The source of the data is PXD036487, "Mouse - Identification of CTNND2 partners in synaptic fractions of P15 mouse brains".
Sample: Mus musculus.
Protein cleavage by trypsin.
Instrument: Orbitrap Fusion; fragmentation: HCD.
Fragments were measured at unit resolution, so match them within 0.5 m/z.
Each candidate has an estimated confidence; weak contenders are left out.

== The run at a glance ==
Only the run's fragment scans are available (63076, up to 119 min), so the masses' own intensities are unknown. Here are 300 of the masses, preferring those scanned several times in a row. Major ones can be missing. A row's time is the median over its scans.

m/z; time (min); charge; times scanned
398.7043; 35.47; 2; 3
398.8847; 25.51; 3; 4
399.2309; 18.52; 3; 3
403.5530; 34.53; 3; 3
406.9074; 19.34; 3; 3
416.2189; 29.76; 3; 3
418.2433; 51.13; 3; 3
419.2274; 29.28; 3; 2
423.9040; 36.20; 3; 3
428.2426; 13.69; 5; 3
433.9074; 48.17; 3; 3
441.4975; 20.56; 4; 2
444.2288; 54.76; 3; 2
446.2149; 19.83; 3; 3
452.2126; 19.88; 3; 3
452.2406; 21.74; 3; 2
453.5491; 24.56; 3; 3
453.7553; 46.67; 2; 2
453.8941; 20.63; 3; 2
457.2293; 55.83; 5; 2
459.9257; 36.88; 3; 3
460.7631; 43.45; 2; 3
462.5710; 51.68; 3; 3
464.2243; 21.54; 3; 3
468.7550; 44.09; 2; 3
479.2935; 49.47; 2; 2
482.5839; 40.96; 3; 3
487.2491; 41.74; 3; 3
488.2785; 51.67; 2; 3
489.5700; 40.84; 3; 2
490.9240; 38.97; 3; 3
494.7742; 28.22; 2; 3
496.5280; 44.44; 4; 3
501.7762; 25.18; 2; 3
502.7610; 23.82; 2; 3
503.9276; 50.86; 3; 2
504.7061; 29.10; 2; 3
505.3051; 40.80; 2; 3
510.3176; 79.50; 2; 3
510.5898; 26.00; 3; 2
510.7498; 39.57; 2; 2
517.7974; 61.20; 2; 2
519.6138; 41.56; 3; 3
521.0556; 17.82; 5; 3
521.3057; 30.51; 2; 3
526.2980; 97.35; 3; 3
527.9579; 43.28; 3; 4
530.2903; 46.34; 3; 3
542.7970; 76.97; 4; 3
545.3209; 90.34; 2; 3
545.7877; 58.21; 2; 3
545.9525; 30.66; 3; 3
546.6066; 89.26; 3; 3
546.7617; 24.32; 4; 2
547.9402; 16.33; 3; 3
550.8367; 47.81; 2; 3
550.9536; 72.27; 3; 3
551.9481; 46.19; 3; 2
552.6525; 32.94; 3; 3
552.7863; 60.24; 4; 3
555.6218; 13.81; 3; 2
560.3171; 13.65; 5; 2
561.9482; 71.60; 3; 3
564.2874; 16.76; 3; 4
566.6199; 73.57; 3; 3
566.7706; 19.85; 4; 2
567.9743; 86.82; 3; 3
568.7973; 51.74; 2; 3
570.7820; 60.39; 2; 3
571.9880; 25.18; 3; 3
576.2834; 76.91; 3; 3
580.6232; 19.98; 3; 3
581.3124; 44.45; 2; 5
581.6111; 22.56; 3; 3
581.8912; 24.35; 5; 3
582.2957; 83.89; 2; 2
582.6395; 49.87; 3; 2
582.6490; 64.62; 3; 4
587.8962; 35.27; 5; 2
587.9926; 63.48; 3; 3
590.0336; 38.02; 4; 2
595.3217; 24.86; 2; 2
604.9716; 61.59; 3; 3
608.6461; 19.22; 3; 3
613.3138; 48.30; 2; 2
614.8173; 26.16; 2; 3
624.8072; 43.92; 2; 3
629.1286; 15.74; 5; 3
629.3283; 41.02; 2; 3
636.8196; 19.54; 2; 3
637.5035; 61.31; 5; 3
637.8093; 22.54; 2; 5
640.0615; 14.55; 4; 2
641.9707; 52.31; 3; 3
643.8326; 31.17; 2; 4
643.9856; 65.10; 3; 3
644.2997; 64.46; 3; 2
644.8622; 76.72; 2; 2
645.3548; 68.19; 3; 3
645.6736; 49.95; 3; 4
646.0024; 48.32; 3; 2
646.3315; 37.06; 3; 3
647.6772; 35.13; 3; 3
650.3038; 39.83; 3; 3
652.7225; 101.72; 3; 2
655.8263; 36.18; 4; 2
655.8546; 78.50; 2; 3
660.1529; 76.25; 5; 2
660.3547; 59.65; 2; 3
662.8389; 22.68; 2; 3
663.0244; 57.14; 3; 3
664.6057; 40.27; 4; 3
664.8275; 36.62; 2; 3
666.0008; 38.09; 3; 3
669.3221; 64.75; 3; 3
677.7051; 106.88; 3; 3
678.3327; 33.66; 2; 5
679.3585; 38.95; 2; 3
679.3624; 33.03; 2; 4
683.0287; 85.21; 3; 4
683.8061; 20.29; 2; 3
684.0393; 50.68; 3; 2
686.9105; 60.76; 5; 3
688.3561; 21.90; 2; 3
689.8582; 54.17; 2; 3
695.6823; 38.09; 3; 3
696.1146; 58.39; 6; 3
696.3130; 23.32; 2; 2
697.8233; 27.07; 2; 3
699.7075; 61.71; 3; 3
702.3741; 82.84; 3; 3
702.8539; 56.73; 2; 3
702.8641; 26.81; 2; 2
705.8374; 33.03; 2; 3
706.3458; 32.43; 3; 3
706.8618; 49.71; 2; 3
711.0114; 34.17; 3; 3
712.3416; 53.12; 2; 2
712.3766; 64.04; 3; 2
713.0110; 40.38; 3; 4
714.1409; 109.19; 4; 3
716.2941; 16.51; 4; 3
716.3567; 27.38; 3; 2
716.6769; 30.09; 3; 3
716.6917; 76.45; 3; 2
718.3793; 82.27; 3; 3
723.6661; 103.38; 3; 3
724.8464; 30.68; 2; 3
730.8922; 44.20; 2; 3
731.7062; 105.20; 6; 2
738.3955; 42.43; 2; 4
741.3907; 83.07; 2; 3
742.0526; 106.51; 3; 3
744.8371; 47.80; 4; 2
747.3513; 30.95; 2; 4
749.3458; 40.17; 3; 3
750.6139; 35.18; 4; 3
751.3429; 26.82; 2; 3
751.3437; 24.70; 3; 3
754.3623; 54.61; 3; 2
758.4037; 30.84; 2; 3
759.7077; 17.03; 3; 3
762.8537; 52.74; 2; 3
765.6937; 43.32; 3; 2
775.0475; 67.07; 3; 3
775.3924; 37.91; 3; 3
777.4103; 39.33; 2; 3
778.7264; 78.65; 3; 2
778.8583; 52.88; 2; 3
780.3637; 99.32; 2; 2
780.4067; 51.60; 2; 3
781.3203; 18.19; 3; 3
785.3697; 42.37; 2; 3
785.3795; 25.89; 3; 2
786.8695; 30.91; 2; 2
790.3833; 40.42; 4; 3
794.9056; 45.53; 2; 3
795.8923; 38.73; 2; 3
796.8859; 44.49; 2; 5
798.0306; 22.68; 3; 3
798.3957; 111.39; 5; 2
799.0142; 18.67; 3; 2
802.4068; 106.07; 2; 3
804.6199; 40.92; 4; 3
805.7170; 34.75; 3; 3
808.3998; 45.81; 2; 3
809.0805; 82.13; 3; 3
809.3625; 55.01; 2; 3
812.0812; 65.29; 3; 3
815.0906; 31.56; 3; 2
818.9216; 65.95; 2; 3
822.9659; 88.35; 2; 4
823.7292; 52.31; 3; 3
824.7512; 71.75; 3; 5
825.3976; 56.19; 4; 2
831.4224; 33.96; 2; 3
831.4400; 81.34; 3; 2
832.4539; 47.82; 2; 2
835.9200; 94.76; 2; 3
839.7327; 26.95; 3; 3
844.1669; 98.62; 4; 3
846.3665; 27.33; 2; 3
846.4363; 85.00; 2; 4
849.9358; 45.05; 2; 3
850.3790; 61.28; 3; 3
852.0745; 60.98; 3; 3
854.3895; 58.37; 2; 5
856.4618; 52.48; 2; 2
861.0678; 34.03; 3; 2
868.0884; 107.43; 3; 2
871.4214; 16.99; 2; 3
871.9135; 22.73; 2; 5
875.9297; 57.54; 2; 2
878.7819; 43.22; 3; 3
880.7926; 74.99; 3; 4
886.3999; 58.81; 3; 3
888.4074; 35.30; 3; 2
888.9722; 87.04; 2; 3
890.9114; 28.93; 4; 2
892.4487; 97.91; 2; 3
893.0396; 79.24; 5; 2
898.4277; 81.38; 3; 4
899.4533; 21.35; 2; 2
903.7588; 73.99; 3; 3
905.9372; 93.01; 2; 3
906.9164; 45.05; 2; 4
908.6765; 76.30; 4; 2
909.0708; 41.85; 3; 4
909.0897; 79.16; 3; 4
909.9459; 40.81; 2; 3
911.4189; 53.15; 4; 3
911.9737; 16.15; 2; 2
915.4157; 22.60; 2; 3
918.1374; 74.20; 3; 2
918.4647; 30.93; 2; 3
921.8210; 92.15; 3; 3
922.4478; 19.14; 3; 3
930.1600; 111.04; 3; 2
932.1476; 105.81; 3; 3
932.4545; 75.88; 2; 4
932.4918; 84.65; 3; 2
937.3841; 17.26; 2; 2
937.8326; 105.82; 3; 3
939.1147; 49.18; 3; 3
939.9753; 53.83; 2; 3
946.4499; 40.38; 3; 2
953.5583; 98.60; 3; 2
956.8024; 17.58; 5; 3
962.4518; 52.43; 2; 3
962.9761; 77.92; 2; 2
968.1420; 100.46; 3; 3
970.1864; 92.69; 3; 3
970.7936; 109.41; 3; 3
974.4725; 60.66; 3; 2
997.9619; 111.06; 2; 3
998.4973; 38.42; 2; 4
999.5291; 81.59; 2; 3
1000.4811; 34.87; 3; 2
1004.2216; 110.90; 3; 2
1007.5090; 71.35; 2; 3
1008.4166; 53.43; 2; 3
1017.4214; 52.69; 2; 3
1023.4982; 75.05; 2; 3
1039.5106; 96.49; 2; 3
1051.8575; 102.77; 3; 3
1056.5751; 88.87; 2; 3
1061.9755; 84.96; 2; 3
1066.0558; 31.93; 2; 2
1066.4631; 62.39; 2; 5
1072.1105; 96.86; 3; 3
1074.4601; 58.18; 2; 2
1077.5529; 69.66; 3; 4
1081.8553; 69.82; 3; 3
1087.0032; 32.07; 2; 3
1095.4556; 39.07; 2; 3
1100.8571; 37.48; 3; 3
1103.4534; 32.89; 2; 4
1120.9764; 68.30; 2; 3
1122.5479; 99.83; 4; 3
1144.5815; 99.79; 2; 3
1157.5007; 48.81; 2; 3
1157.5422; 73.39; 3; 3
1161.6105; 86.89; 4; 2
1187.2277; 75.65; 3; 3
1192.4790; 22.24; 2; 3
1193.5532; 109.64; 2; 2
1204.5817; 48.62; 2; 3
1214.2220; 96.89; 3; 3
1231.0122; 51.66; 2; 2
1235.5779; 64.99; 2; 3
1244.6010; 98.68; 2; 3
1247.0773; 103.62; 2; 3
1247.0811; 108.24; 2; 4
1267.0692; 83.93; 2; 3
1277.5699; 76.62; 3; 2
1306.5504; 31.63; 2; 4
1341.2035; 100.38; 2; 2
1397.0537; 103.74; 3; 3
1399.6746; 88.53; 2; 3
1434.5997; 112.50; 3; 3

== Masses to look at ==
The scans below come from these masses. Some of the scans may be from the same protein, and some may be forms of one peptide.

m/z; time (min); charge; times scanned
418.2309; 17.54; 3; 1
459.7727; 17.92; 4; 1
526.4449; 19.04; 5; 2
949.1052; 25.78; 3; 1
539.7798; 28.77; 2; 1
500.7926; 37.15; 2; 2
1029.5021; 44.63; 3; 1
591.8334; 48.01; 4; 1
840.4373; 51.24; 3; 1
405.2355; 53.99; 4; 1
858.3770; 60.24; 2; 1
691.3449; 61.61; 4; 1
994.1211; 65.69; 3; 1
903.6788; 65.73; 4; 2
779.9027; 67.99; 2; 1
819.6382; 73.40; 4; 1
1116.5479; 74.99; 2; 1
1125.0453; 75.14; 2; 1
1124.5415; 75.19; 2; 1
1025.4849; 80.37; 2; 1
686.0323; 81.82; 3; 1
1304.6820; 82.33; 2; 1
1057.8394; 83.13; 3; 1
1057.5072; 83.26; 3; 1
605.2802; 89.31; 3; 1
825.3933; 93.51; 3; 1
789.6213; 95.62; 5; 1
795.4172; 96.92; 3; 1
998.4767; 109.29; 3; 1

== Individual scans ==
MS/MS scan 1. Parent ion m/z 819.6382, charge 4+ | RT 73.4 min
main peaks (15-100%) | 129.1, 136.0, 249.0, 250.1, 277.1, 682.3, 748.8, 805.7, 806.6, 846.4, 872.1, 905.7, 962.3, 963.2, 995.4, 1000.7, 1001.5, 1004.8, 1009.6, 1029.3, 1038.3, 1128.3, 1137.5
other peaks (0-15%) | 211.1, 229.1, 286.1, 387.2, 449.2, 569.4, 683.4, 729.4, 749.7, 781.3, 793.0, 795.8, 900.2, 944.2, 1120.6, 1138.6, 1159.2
Best match: YLDGLTAER(cit)TSQNSELNNMQDLVEDYKK
How sure: low
Other possibilities: YLDGLTAERTSQN(deam)SELNNMQDLVEDYKK (very low); YLDGLTAERTSQ(deam)NSELNNMQDLVEDYKK (very low); YLDGLTAERTSQNSELN(deam)NMQDLVEDYKK (very low)
Identified fragments, taking the likeliest candidate: {"129.1": "y1-18", "136.0": "Y immonium", "249.0": "a2", "277.1": "b2", "449.2": "b4", "569.4": "y9^2", "682.3": "y5", "683.4": "y5 M+1", "748.8": "y12^2", "781.3": "y6", "872.1": "y22^3", "905.7": "y23^3", "962.3": "y25^3", "995.4": "b18-18^2", "1000.7": "y26^3", "1004.8": "b18^2", "1009.6": "y8", "1128.3": "y19^2", "1137.5": "y9", "1138.6": "y9 M+1"}

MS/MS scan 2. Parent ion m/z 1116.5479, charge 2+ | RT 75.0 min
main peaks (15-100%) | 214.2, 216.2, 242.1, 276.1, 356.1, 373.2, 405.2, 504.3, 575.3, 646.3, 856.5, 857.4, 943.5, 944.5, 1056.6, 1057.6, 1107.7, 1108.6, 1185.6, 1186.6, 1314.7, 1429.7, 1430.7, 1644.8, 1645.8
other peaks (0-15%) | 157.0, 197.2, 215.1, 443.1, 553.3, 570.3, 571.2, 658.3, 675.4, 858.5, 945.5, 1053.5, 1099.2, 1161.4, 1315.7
Best match: QLMSQSQDEELSPLAAVETR
How sure: very high
Identified fragments: {"214.2": "a2", "242.1": "b2", "276.1": "y2", "356.1": "b3-17", "373.2": "b3", "405.2": "y3", "443.1": "b4-17", "504.3": "y4", "570.3": "b5-18", "571.2": "b5-17", "575.3": "y5", "646.3": "y6", "658.3": "b6-17", "675.4": "b6", "856.5": "y8", "857.4": "y8 M+1", "943.5": "y9", "944.5": "y9 M+1", "1056.6": "y10", "1057.6": "y10 M+1", "1107.7": "parent-18^2", "1185.6": "y11", "1186.6": "y11 M+1", "1314.7": "y12", "1315.7": "y12 M+1", "1429.7": "y13", "1430.7": "y13 M+1", "1644.8": "y15", "1645.8": "y15 M+1"}

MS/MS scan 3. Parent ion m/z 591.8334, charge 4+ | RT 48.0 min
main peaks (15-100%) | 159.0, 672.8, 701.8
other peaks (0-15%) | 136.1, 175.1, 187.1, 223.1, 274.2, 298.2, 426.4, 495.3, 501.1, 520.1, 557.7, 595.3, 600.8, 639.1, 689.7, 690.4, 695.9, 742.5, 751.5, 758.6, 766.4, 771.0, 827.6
Best match: KIHAGDEVIQVNHQTVPLIPR
How sure: high
Identified fragments: {"557.7": "b15^3", "595.3": "y5", "639.1": "y17^3", "701.8": "y12^2"}

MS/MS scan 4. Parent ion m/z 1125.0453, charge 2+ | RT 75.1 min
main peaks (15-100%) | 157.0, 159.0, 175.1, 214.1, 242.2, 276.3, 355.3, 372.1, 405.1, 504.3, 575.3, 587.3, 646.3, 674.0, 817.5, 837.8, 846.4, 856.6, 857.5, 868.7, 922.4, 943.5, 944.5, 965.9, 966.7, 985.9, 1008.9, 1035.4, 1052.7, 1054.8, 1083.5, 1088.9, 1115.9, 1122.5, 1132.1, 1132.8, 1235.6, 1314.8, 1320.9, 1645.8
Best match: QLM(ox)SQSQDEELSPLAAVETR isolated at M+1
How sure: very high
Identified fragments: {"175.1": "y1", "214.1": "a2", "242.2": "b2", "276.3": "y2", "372.1": "b3-17", "405.1": "y3", "504.3": "y4", "575.3": "y5", "587.3": "b5-17", "646.3": "y6", "856.6": "y8", "857.5": "y8 M+1", "943.5": "y9", "1115.9": "parent-18^2", "1314.8": "y12", "1645.8": "a15"}

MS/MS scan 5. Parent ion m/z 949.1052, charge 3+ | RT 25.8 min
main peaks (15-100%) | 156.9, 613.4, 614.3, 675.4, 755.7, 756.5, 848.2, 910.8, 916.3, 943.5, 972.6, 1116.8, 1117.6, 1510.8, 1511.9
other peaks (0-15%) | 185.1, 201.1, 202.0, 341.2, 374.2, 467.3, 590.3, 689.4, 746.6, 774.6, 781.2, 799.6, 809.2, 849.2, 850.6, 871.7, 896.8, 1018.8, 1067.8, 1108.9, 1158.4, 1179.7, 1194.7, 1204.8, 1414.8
Best match: LAWNKPIANMSAVDTEEAEPDEEER isolated at M+1
How sure: low
Identified fragments: {"156.9": "a2 or y1-18", "185.1": "b2", "467.3": "b4-18", "613.4": "b5", "614.3": "b5 M+1", "871.7": "b16^2", "1067.8": "y19^2", "1116.8": "y20^2"}

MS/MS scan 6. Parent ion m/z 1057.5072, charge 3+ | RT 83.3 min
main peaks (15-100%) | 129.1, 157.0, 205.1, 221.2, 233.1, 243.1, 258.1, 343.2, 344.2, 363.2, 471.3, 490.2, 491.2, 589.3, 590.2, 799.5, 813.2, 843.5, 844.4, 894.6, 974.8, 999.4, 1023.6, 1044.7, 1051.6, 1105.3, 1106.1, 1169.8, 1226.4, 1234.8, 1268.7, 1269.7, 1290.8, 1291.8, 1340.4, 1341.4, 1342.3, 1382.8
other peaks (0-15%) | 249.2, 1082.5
Best match: TMEQVNSCTALQHLDLSDNNIPQIGDVSK
How sure: low
Identified fragments: {"129.1": "y1-18", "205.1": "a2", "233.1": "b2", "490.2": "b4", "589.3": "b5", "843.5": "y8", "844.4": "y8 M+1", "894.6": "y25^3", "1044.7": "y19-18^2", "1234.8": "y23^2", "1291.8": "y24^2", "1341.4": "y25^2"}

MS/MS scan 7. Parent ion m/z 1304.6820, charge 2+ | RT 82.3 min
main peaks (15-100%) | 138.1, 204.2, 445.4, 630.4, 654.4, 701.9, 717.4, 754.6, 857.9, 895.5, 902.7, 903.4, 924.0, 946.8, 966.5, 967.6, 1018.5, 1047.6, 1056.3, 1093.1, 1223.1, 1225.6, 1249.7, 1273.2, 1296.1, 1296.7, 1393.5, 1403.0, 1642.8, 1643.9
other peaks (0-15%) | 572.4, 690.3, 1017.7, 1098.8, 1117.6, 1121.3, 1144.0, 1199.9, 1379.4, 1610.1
Best match: (ac)-AVARVDGALAPGEGSVVNWSGQGLQK
How sure: high
Identified fragments: {"445.4": "y4", "630.4": "y6", "654.4": "b6", "717.4": "y7", "895.5": "b9", "903.4": "y8", "966.5": "b10", "967.6": "b10 M+1", "1018.5": "b21^2", "1249.7": "b13", "1296.1": "parent-18^2", "1642.8": "y16"}

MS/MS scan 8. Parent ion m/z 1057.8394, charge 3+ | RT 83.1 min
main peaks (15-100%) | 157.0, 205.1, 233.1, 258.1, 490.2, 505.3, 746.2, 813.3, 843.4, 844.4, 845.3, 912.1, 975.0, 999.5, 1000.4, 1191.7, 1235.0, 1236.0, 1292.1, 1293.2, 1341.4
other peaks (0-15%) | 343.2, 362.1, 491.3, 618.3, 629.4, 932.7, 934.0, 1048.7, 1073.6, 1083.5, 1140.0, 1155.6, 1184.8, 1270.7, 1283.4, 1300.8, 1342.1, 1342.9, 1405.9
Best match: TMEQVNSCTALQ(deam)HLDLSDNNIPQIGDVSK
How sure: very low
Other possibilities: TMEQVNSCTALQHLDLSDN(deam)NIPQIGDVSK (very low); TMEQVNSCTALQHLDLSDNN(deam)IPQIGDVSK (very low); TMEQVNSCTALQHLDLSDNNIPQIGDVSK isolated at M+1 (very low)
Identified fragments, taking the likeliest candidate: {"205.1": "a2", "233.1": "b2", "362.1": "b3", "490.2": "b4", "505.3": "y5", "618.3": "y6", "746.2": "y7", "843.4": "y8", "844.4": "y8 M+1", "1140.0": "y21^2", "1191.7": "y22^2", "1235.0": "y23^2", "1292.1": "y24^2", "1341.4": "y25^2", "1405.9": "y26^2"}

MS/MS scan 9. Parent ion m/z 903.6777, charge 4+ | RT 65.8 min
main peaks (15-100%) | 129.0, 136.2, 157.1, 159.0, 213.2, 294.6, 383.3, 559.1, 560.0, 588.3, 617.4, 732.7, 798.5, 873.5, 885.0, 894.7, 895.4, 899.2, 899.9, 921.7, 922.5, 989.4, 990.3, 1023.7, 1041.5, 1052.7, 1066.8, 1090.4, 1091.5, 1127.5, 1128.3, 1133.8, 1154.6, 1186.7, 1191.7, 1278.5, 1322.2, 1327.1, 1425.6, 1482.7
Best match: QTLNSTWQGTDLMHNHVLADDDQSSLDSLGRR isolated at M+1
How sure: moderate
Other possibilities: QTLNSTWQGTDLMHN(deam)HVLADDDQSSLDSLGRR (very low); QTLN(deam)STWQGTDLMHNHVLADDDQSSLDSLGRR (very low)
Identified fragments, taking the likeliest candidate: {"157.1": "y1-18", "159.0": "W immonium", "213.2": "b2-17", "294.6": "y5^2", "560.0": "y10^2", "588.3": "y5", "617.4": "y11^2 or a6", "732.7": "y13^2", "885.0": "y24^3", "899.2": "parent-18^4", "1090.4": "y29^3", "1128.3": "y30^3", "1133.8": "y20^2", "1327.1": "y24^2"}

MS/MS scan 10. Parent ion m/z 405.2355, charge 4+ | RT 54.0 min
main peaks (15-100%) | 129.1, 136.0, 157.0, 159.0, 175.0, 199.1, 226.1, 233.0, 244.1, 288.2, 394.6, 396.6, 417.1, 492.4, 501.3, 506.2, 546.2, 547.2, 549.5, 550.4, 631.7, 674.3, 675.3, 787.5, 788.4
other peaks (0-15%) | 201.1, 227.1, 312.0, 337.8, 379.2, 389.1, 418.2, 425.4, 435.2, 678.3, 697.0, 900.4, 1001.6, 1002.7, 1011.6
Best match: LDKYPTLLKELER
How sure: very high
Identified fragments: {"136.0": "Y immonium", "157.0": "y1-18", "175.0": "y1", "201.1": "a2", "337.8": "y5^2", "394.6": "y6^2", "417.1": "y3", "501.3": "y8^2", "546.2": "y4", "549.5": "y9^2", "631.7": "y10^2", "674.3": "y5", "675.3": "y5 M+1", "787.5": "y6", "788.4": "y6 M+1", "900.4": "y7", "1001.6": "y8"}

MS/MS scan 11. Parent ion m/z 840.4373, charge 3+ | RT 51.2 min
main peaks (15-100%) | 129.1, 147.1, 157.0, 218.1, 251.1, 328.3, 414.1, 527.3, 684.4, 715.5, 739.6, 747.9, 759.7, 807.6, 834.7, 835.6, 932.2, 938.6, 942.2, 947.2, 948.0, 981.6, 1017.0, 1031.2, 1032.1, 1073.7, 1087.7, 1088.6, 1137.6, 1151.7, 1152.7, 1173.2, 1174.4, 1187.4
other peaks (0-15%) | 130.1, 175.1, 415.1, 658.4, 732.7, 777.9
Best match: TALLNMDRENREQYQVVIQAK
How sure: high
Identified fragments: {"129.1": "y1-18", "147.1": "y1", "218.1": "y2", "328.3": "y3-18", "834.7": "parent-18^3", "932.2": "b15^2", "938.6": "y15^2", "981.6": "b16^2", "1031.2": "b17^2", "1087.7": "b18^2", "1151.7": "b19^2", "1187.4": "b20^2"}

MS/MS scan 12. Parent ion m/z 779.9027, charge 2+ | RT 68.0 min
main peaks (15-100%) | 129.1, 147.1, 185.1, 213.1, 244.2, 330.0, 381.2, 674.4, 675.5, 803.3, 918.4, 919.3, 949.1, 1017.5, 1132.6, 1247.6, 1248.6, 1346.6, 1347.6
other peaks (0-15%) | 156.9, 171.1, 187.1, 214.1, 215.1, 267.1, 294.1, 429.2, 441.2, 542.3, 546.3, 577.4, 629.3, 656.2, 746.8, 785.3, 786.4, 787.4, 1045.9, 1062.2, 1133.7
Best match: IVVDDVDEPPVFSK
How sure: very high
Identified fragments: {"129.1": "y1-18", "147.1": "y1", "185.1": "a2", "213.1": "b2", "294.1": "b3-18", "381.2": "y3", "542.3": "b5", "577.4": "y5", "674.4": "y6", "675.5": "y6 M+1", "785.3": "y7-18", "786.4": "y7-17", "803.3": "y7", "918.4": "y8", "919.3": "y8 M+1", "1017.5": "y9", "1132.6": "y10", "1133.7": "y10 M+1", "1247.6": "y11", "1248.6": "y11 M+1", "1346.6": "y12", "1347.6": "y12 M+1"}

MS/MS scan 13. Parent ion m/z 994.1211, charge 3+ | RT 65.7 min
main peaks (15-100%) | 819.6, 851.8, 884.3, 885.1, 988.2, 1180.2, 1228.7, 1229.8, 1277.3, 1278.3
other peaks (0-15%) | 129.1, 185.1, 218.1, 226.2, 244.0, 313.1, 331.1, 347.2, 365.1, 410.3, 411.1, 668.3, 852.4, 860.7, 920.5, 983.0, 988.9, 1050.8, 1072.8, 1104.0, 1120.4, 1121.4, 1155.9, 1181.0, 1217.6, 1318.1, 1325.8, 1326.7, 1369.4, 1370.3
Best match: QDSPPPPYDTYPRPPSMSCASPYVEAK
How sure: high
Identified fragments: {"129.1": "y1-18", "218.1": "y2", "244.0": "b2", "313.1": "b3-18", "331.1": "b3", "347.2": "y3", "411.1": "b4-17", "819.6": "y22^3", "860.7": "y16^2", "884.3": "y24^3", "988.2": "parent-18^3", "1180.2": "y21^2", "1228.7": "y22^2", "1277.3": "y23^2", "1325.8": "y24^2"}

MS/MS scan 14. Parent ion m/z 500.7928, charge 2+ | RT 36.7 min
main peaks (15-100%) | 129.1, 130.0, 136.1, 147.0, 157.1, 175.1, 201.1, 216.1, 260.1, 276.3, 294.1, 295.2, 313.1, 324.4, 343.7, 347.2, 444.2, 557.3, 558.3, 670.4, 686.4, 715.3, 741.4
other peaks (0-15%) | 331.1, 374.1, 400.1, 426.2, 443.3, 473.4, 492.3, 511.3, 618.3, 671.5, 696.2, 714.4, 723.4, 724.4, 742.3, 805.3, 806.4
Best match: QKENGLALK
How sure: moderate
Other possibilities: NTNQIVAIK (very low)
Identified fragments, taking the likeliest candidate: {"129.1": "y1-18", "147.0": "y1", "260.1": "y2", "331.1": "y3", "444.2": "y4", "557.3": "b5", "558.3": "b5 M+1", "670.4": "b6", "671.5": "b6 M+1", "723.4": "b7-18", "741.4": "b7", "742.3": "b7 M+1"}

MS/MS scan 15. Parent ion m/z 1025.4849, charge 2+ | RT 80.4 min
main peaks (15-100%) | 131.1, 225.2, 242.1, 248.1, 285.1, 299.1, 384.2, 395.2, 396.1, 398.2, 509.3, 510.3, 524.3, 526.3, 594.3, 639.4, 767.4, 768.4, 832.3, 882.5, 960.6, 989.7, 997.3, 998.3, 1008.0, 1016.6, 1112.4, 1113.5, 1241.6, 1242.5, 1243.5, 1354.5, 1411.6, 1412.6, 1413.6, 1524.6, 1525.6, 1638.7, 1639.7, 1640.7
Best match: LQGINLGLEDDDGADEFTK
How sure: very high
Identified fragments: {"225.2": "b2-17", "242.1": "b2", "248.1": "y2", "299.1": "b3", "384.2": "a4", "395.2": "y3 or b4-17", "509.3": "b5-17", "510.3": "b5-17 M+1", "524.3": "y4", "526.3": "b5", "639.4": "b6", "767.4": "y7", "768.4": "y7 M+1", "882.5": "y8", "997.3": "y9", "998.3": "y9 M+1", "1016.6": "parent-18^2", "1112.4": "y10", "1113.5": "y10 M+1", "1241.6": "y11", "1242.5": "y11 M+1", "1354.5": "y12", "1411.6": "y13", "1412.6": "y13 M+1", "1524.6": "y14", "1525.6": "y14 M+1", "1638.7": "y15", "1639.7": "y15 M+1"}

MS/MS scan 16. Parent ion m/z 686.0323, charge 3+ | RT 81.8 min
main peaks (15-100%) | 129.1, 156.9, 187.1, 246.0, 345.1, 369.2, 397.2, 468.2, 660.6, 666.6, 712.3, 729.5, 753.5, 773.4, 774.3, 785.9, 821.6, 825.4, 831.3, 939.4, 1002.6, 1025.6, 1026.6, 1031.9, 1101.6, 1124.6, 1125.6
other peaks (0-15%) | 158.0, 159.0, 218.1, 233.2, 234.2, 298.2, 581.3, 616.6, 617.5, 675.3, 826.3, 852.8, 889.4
Best match: EGEVAIIDKVLDNPDLTSK
How sure: very high
Identified fragments: {"129.1": "y1-18", "187.1": "b2", "298.2": "b3-18", "397.2": "b4-18", "468.2": "b5-18", "581.3": "b6-18 or y16^3", "660.6": "y6", "712.3": "b7", "729.5": "y13^2", "774.3": "y7", "785.9": "y14^2", "821.6": "y15^2", "889.4": "y8", "1002.6": "y9", "1101.6": "y10"}

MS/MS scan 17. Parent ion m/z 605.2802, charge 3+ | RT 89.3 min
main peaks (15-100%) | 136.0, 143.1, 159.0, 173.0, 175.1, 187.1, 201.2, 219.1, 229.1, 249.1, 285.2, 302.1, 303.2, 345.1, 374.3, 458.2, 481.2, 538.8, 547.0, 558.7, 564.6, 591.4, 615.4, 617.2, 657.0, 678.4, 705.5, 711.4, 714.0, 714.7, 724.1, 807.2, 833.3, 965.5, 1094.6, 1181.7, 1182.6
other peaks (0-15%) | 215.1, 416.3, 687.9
Best match: SLWDMSESCVEMLKR
How sure: very high
Identified fragments: {"159.0": "W immonium", "173.0": "a2", "175.1": "y1", "201.2": "b2", "285.2": "y2-18", "303.2": "y2", "416.3": "y3", "538.8": "y9-18^2 or y13^3", "591.4": "y10^2", "657.0": "y11^2", "705.5": "y12-18^2", "714.7": "y12^2", "807.2": "y13^2", "965.5": "y8", "1094.6": "y9", "1181.7": "y10"}

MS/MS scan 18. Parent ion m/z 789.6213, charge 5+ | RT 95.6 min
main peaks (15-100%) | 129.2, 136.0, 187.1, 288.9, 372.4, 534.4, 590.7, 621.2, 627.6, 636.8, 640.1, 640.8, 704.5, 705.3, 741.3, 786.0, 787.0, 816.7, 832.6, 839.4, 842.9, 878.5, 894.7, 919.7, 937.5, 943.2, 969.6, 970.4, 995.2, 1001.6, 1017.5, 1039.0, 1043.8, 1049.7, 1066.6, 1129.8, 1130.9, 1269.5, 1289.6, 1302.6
Best match: SYRPGQHIQLVQYLATVCPLTSALGLQTAEDAKLEK isolated at M+2
How sure: moderate
Other possibilities: SYRPGQHIQLVQ(deam)YLATVCPLTSALGLQTAEDAKLEK isolated at M+1 (very low)
Identified fragments, taking the likeliest candidate: {"129.2": "y1-18", "136.0": "Y immonium", "534.4": "b9^2", "590.7": "b10^2", "640.8": "b11^2", "704.5": "b12^2", "832.6": "y7", "894.7": "y17^2", "919.7": "b16-18^2", "943.2": "y18^2", "1043.8": "y20^2", "1049.7": "b9-18", "1302.6": "y12"}

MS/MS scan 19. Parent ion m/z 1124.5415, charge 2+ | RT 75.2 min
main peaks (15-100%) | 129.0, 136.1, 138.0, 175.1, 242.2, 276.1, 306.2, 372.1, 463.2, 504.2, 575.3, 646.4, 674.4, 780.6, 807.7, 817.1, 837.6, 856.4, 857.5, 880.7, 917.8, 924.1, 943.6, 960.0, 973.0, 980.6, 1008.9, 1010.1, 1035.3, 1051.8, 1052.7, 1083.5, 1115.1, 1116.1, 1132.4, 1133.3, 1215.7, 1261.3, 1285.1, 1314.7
Against scan 2, the neutral mass is about 15.99 Da heavier. Recurring here: scan 2's b2, y2, y4, y5, y6, y8, y9 and y12.
Best match: QLM(ox)SQSQDEELSPLAAVETR
How sure: high
Identified fragments: {"175.1": "y1", "242.2": "b2", "276.1": "y2", "372.1": "b3-17", "504.2": "y4", "575.3": "y5", "646.4": "y6", "674.4": "b6-17", "856.4": "y8", "857.5": "y8 M+1", "943.6": "y9", "1314.7": "y12"}

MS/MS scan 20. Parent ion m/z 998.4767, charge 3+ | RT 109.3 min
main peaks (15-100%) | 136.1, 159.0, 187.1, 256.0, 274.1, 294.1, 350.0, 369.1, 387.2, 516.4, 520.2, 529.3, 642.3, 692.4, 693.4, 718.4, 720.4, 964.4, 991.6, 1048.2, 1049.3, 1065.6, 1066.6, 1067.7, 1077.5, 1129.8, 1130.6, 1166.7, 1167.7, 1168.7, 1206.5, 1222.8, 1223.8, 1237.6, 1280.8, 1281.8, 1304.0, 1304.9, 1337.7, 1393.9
Best match: DASLYWYINEEDEKAEGFISLPEFK
How sure: very high
Identified fragments: {"136.1": "Y immonium", "159.0": "W immonium", "187.1": "b2", "256.0": "b3-18", "274.1": "b3", "294.1": "y2", "387.2": "b4", "520.2": "y4", "718.4": "b6-18", "720.4": "y6", "991.6": "y17^2", "1048.2": "y18^2", "1129.8": "y19^2", "1166.7": "y10", "1222.8": "y20^2", "1237.6": "y11 or b21^2", "1304.0": "y21^2"}

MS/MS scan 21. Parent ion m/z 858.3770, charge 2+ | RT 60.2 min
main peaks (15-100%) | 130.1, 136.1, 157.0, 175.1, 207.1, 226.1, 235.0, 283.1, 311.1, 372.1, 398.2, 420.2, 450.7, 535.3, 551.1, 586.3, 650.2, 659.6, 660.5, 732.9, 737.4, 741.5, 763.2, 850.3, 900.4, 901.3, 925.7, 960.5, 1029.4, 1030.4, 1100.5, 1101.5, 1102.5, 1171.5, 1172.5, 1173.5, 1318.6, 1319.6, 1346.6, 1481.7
Best match: SFYFAAEHLDDMNR
How sure: very high
Identified fragments: {"136.1": "Y immonium", "157.0": "y1-18", "175.1": "y1", "207.1": "a2", "235.0": "b2", "398.2": "b3", "420.2": "y3", "450.7": "y7^2", "535.3": "y4", "551.1": "y9^2", "586.3": "y10^2", "650.2": "y5", "741.5": "y12^2", "763.2": "y6", "850.3": "parent-17^2", "900.4": "y7", "901.3": "y7 M+1", "1029.4": "y8", "1030.4": "y8 M+1", "1100.5": "y9", "1101.5": "y9 M+1", "1171.5": "y10", "1172.5": "y10 M+1", "1318.6": "y11", "1319.6": "y11 M+1", "1481.7": "y12"}

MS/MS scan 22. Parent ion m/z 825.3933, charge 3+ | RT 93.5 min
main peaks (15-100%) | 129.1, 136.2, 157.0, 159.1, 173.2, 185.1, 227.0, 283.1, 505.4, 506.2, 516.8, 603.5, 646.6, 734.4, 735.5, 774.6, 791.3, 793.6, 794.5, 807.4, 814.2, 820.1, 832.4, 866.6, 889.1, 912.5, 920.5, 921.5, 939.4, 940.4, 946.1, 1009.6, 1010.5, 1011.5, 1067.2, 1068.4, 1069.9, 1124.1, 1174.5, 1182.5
Best match: NRQFFNEPEENFWMVMVVR isolated at M+2
How sure: high
Identified fragments: {"136.2": "b2^2", "157.0": "y1-18", "159.1": "W immonium", "603.5": "y5", "646.6": "b10^2", "734.4": "y6", "735.5": "y6 M+1", "807.4": "b6", "920.5": "y7", "921.5": "y7 M+1"}

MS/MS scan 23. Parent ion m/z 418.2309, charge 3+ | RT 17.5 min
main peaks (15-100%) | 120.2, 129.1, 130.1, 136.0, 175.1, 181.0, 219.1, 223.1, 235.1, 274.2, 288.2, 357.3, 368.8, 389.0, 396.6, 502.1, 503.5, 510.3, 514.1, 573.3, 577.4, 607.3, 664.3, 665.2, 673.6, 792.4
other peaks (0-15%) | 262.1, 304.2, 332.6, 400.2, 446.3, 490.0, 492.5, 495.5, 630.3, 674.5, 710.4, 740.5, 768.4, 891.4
Best match: VFDVKGPPTHR
How sure: very high
Identified fragments: {"120.2": "F immonium", "175.1": "y1", "219.1": "a2", "304.2": "y5^2", "332.6": "y6^2", "396.6": "y7^2", "446.3": "y8^2", "510.3": "y4", "577.4": "y10^2", "607.3": "y5", "664.3": "y6", "665.2": "y6 M+1", "792.4": "y7", "891.4": "y8"}

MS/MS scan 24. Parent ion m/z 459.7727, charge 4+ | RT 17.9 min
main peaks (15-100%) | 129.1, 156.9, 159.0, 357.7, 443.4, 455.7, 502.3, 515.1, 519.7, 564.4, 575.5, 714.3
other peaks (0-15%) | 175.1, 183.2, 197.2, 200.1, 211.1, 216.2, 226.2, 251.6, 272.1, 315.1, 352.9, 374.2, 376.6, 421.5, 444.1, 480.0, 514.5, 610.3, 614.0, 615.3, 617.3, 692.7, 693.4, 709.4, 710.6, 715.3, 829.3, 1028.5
Best match: KPLIGTVVAKDPDKAQR
How sure: very high
Identified fragments: {"175.1": "y1", "226.2": "b2", "251.6": "y4^2", "357.7": "y6^2", "374.2": "y3", "376.6": "y10^3", "443.4": "y12^3", "502.3": "y4", "515.1": "y9^2", "564.4": "y10^2", "610.3": "b6 or b12^2", "614.0": "y11^2", "617.3": "y5", "692.7": "y13^2", "709.4": "b7", "714.3": "y6", "715.3": "y6 M+1", "829.3": "y7", "1028.5": "y9"}

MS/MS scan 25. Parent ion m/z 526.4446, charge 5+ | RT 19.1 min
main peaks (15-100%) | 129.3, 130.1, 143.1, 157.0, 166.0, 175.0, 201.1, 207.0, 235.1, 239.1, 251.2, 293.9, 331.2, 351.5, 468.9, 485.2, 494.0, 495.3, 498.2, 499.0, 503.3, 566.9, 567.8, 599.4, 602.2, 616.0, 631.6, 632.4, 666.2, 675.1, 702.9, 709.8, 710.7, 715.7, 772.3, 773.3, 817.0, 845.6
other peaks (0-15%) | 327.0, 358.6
Best match: no reliable match

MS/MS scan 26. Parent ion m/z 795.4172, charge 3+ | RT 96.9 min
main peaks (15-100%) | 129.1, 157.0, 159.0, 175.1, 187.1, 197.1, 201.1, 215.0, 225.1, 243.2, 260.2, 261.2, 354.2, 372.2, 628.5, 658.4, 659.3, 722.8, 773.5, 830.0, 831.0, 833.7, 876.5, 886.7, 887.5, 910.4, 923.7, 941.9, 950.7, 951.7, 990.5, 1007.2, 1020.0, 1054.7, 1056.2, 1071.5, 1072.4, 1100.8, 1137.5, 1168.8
Best match: ELELQILTEPIRSWEGDDIK
How sure: high
Identified fragments: {"129.1": "y1-18", "159.0": "W immonium", "215.0": "a2", "225.1": "b2-18", "243.2": "b2", "260.2": "y2", "354.2": "b3-18", "372.2": "b3", "658.4": "y11^2", "722.8": "y12^2", "773.5": "y13^2", "830.0": "y14^2", "886.7": "y15^2", "950.7": "y16^2", "1007.2": "y17^2", "1071.5": "y18^2"}

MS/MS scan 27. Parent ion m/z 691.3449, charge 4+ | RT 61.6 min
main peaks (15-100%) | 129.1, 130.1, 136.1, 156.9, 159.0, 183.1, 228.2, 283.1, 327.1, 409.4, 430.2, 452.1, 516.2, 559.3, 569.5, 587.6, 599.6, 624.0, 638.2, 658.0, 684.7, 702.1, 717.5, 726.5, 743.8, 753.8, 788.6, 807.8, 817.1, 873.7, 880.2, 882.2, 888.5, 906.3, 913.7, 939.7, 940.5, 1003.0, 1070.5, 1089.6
Best match: no reliable match

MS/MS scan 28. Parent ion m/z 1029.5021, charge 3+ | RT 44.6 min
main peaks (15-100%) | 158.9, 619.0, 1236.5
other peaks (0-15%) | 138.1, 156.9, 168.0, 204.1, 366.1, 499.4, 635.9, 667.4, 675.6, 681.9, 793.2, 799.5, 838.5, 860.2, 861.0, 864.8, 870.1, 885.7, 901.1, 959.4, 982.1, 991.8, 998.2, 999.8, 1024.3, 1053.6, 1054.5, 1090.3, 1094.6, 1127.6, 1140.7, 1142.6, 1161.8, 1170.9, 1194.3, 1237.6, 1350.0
Best match: EAAGSGAGRQPAPAEENGSLPPGDAAASAPLGGR
How sure: high
Identified fragments: {"499.4": "y5", "619.0": "y14^2", "799.5": "y9", "1053.6": "b12", "1236.5": "y14", "1237.6": "y14 M+1"}

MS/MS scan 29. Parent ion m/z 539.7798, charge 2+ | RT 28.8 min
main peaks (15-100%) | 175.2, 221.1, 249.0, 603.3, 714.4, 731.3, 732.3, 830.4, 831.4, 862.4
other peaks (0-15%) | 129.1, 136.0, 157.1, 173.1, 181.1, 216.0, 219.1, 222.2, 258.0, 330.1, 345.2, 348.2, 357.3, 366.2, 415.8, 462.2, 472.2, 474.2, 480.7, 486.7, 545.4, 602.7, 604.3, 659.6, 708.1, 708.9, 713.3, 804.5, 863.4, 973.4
Best match: TFVQEEAVR
How sure: very high
Identified fragments: {"157.1": "y1-18", "175.2": "y1", "221.1": "a2", "249.0": "b2", "330.1": "b3-18", "345.2": "y3", "348.2": "b3", "357.3": "y6-18^2", "366.2": "y6^2", "415.8": "y7^2", "474.2": "y4", "603.3": "y5", "604.3": "y5 M+1", "713.3": "y6-18", "714.4": "y6-17", "731.3": "y6", "732.3": "y6 M+1", "830.4": "y7", "831.4": "y7 M+1"}

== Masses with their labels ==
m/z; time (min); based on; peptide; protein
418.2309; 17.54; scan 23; VFDVKGPPTHR; Rasal2
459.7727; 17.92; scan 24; KPLIGTVVAKDPDKAQR; Cdh5
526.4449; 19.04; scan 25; unlabelled; -
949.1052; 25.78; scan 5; LAWNKPIANMSAVDTEEAEPDEEER isolated at M+1 (uncertain); a variant or close relative of Rbm26, if the peptide is right
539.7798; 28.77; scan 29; TFVQEEAVR; Cep97
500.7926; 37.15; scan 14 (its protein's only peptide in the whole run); QKENGLALK (uncertain); Pank4, if the peptide is right (rests on one peptide)
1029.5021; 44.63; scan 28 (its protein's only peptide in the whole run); EAAGSGAGRQPAPAEENGSLPPGDAAASAPLGGR; Slc22a23 (rests on one peptide)
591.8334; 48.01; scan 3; KIHAGDEVIQVNHQTVPLIPR; a variant or close relative of Cnksr2
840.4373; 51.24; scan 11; TALLNMDRENREQYQVVIQAK; Cdh6
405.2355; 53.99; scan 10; LDKYPTLLKELER; Arhgef7
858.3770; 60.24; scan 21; SFYFAAEHLDDMNR; Cnksr2
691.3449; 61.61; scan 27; unlabelled; -
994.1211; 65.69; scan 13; QDSPPPPYDTYPRPPSMSCASPYVEAK; Cnksr2
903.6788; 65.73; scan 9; QTLNSTWQGTDLMHNHVLADDDQSSLDSLGRR isolated at M+1 (uncertain); Arhgef7
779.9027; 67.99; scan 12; IVVDDVDEPPVFSK; Cdh6
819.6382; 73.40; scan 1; YLDGLTAER(cit)TSQNSELNNMQDLVEDYKK (only a guess); KRT2 of Homo sapiens (or a close relative), a contaminant, if the peptide is right
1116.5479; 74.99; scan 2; QLMSQSQDEELSPLAAVETR; Cep97
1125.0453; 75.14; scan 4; QLM(ox)SQSQDEELSPLAAVETR isolated at M+1; Cep97
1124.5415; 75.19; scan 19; QLM(ox)SQSQDEELSPLAAVETR; Cep97
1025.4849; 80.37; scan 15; LQGINLGLEDDDGADEFTK; Cep97
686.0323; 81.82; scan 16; EGEVAIIDKVLDNPDLTSK; Cnksr2
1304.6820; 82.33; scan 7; (ac)-AVARVDGALAPGEGSVVNWSGQGLQK; Cep97
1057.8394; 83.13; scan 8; TMEQVNSCTALQ(deam)HLDLSDNNIPQIGDVSK (only a guess); Cep97, if the peptide is right
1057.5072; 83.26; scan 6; TMEQVNSCTALQHLDLSDNNIPQIGDVSK (uncertain); Cep97, if the peptide is right
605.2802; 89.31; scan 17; SLWDMSESCVEMLKR; Cep97
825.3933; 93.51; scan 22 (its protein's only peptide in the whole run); NRQFFNEPEENFWMVMVVR isolated at M+2; Ccz1 (rests on one peptide)
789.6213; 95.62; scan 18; SYRPGQHIQLVQYLATVCPLTSALGLQTAEDAKLEK isolated at M+2 (uncertain); Cep97
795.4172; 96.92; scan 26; ELELQILTEPIRSWEGDDIK; Arhgef7
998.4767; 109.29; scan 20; DASLYWYINEEDEKAEGFISLPEFK; Cnksr2

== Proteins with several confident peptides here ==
- Scans 2, 4, 7, 15, 17, 18, 19 and 29: 6 peptides of Centrosomal protein of 97 kDa (Cep97, Q9CZ62). These scans cover residues 2-27, 257-292, 303-322, 420-438, 452-466 and 610-618 of its 856 residues. Scans 6 and 8 may belong here too.
- Scans 3, 13, 16, 20 and 21: 5 peptides of Connector enhancer of kinase suppressor of ras 2 (Cnksr2, Q80YA9) or of its close relatives.
- Scans 9, 10 and 26: 3 peptides of Rho guanine nucleotide exchange factor 7 (Arhgef7, Q9ES28). These scans cover residues 389-401, 435-454 and 707-738 of its 862 residues.
- Scans 11 and 12: 2 peptides of Cadherin-6 (Cdh6, P97326). These scans cover residues 219-239 and 372-385 of its 790 residues.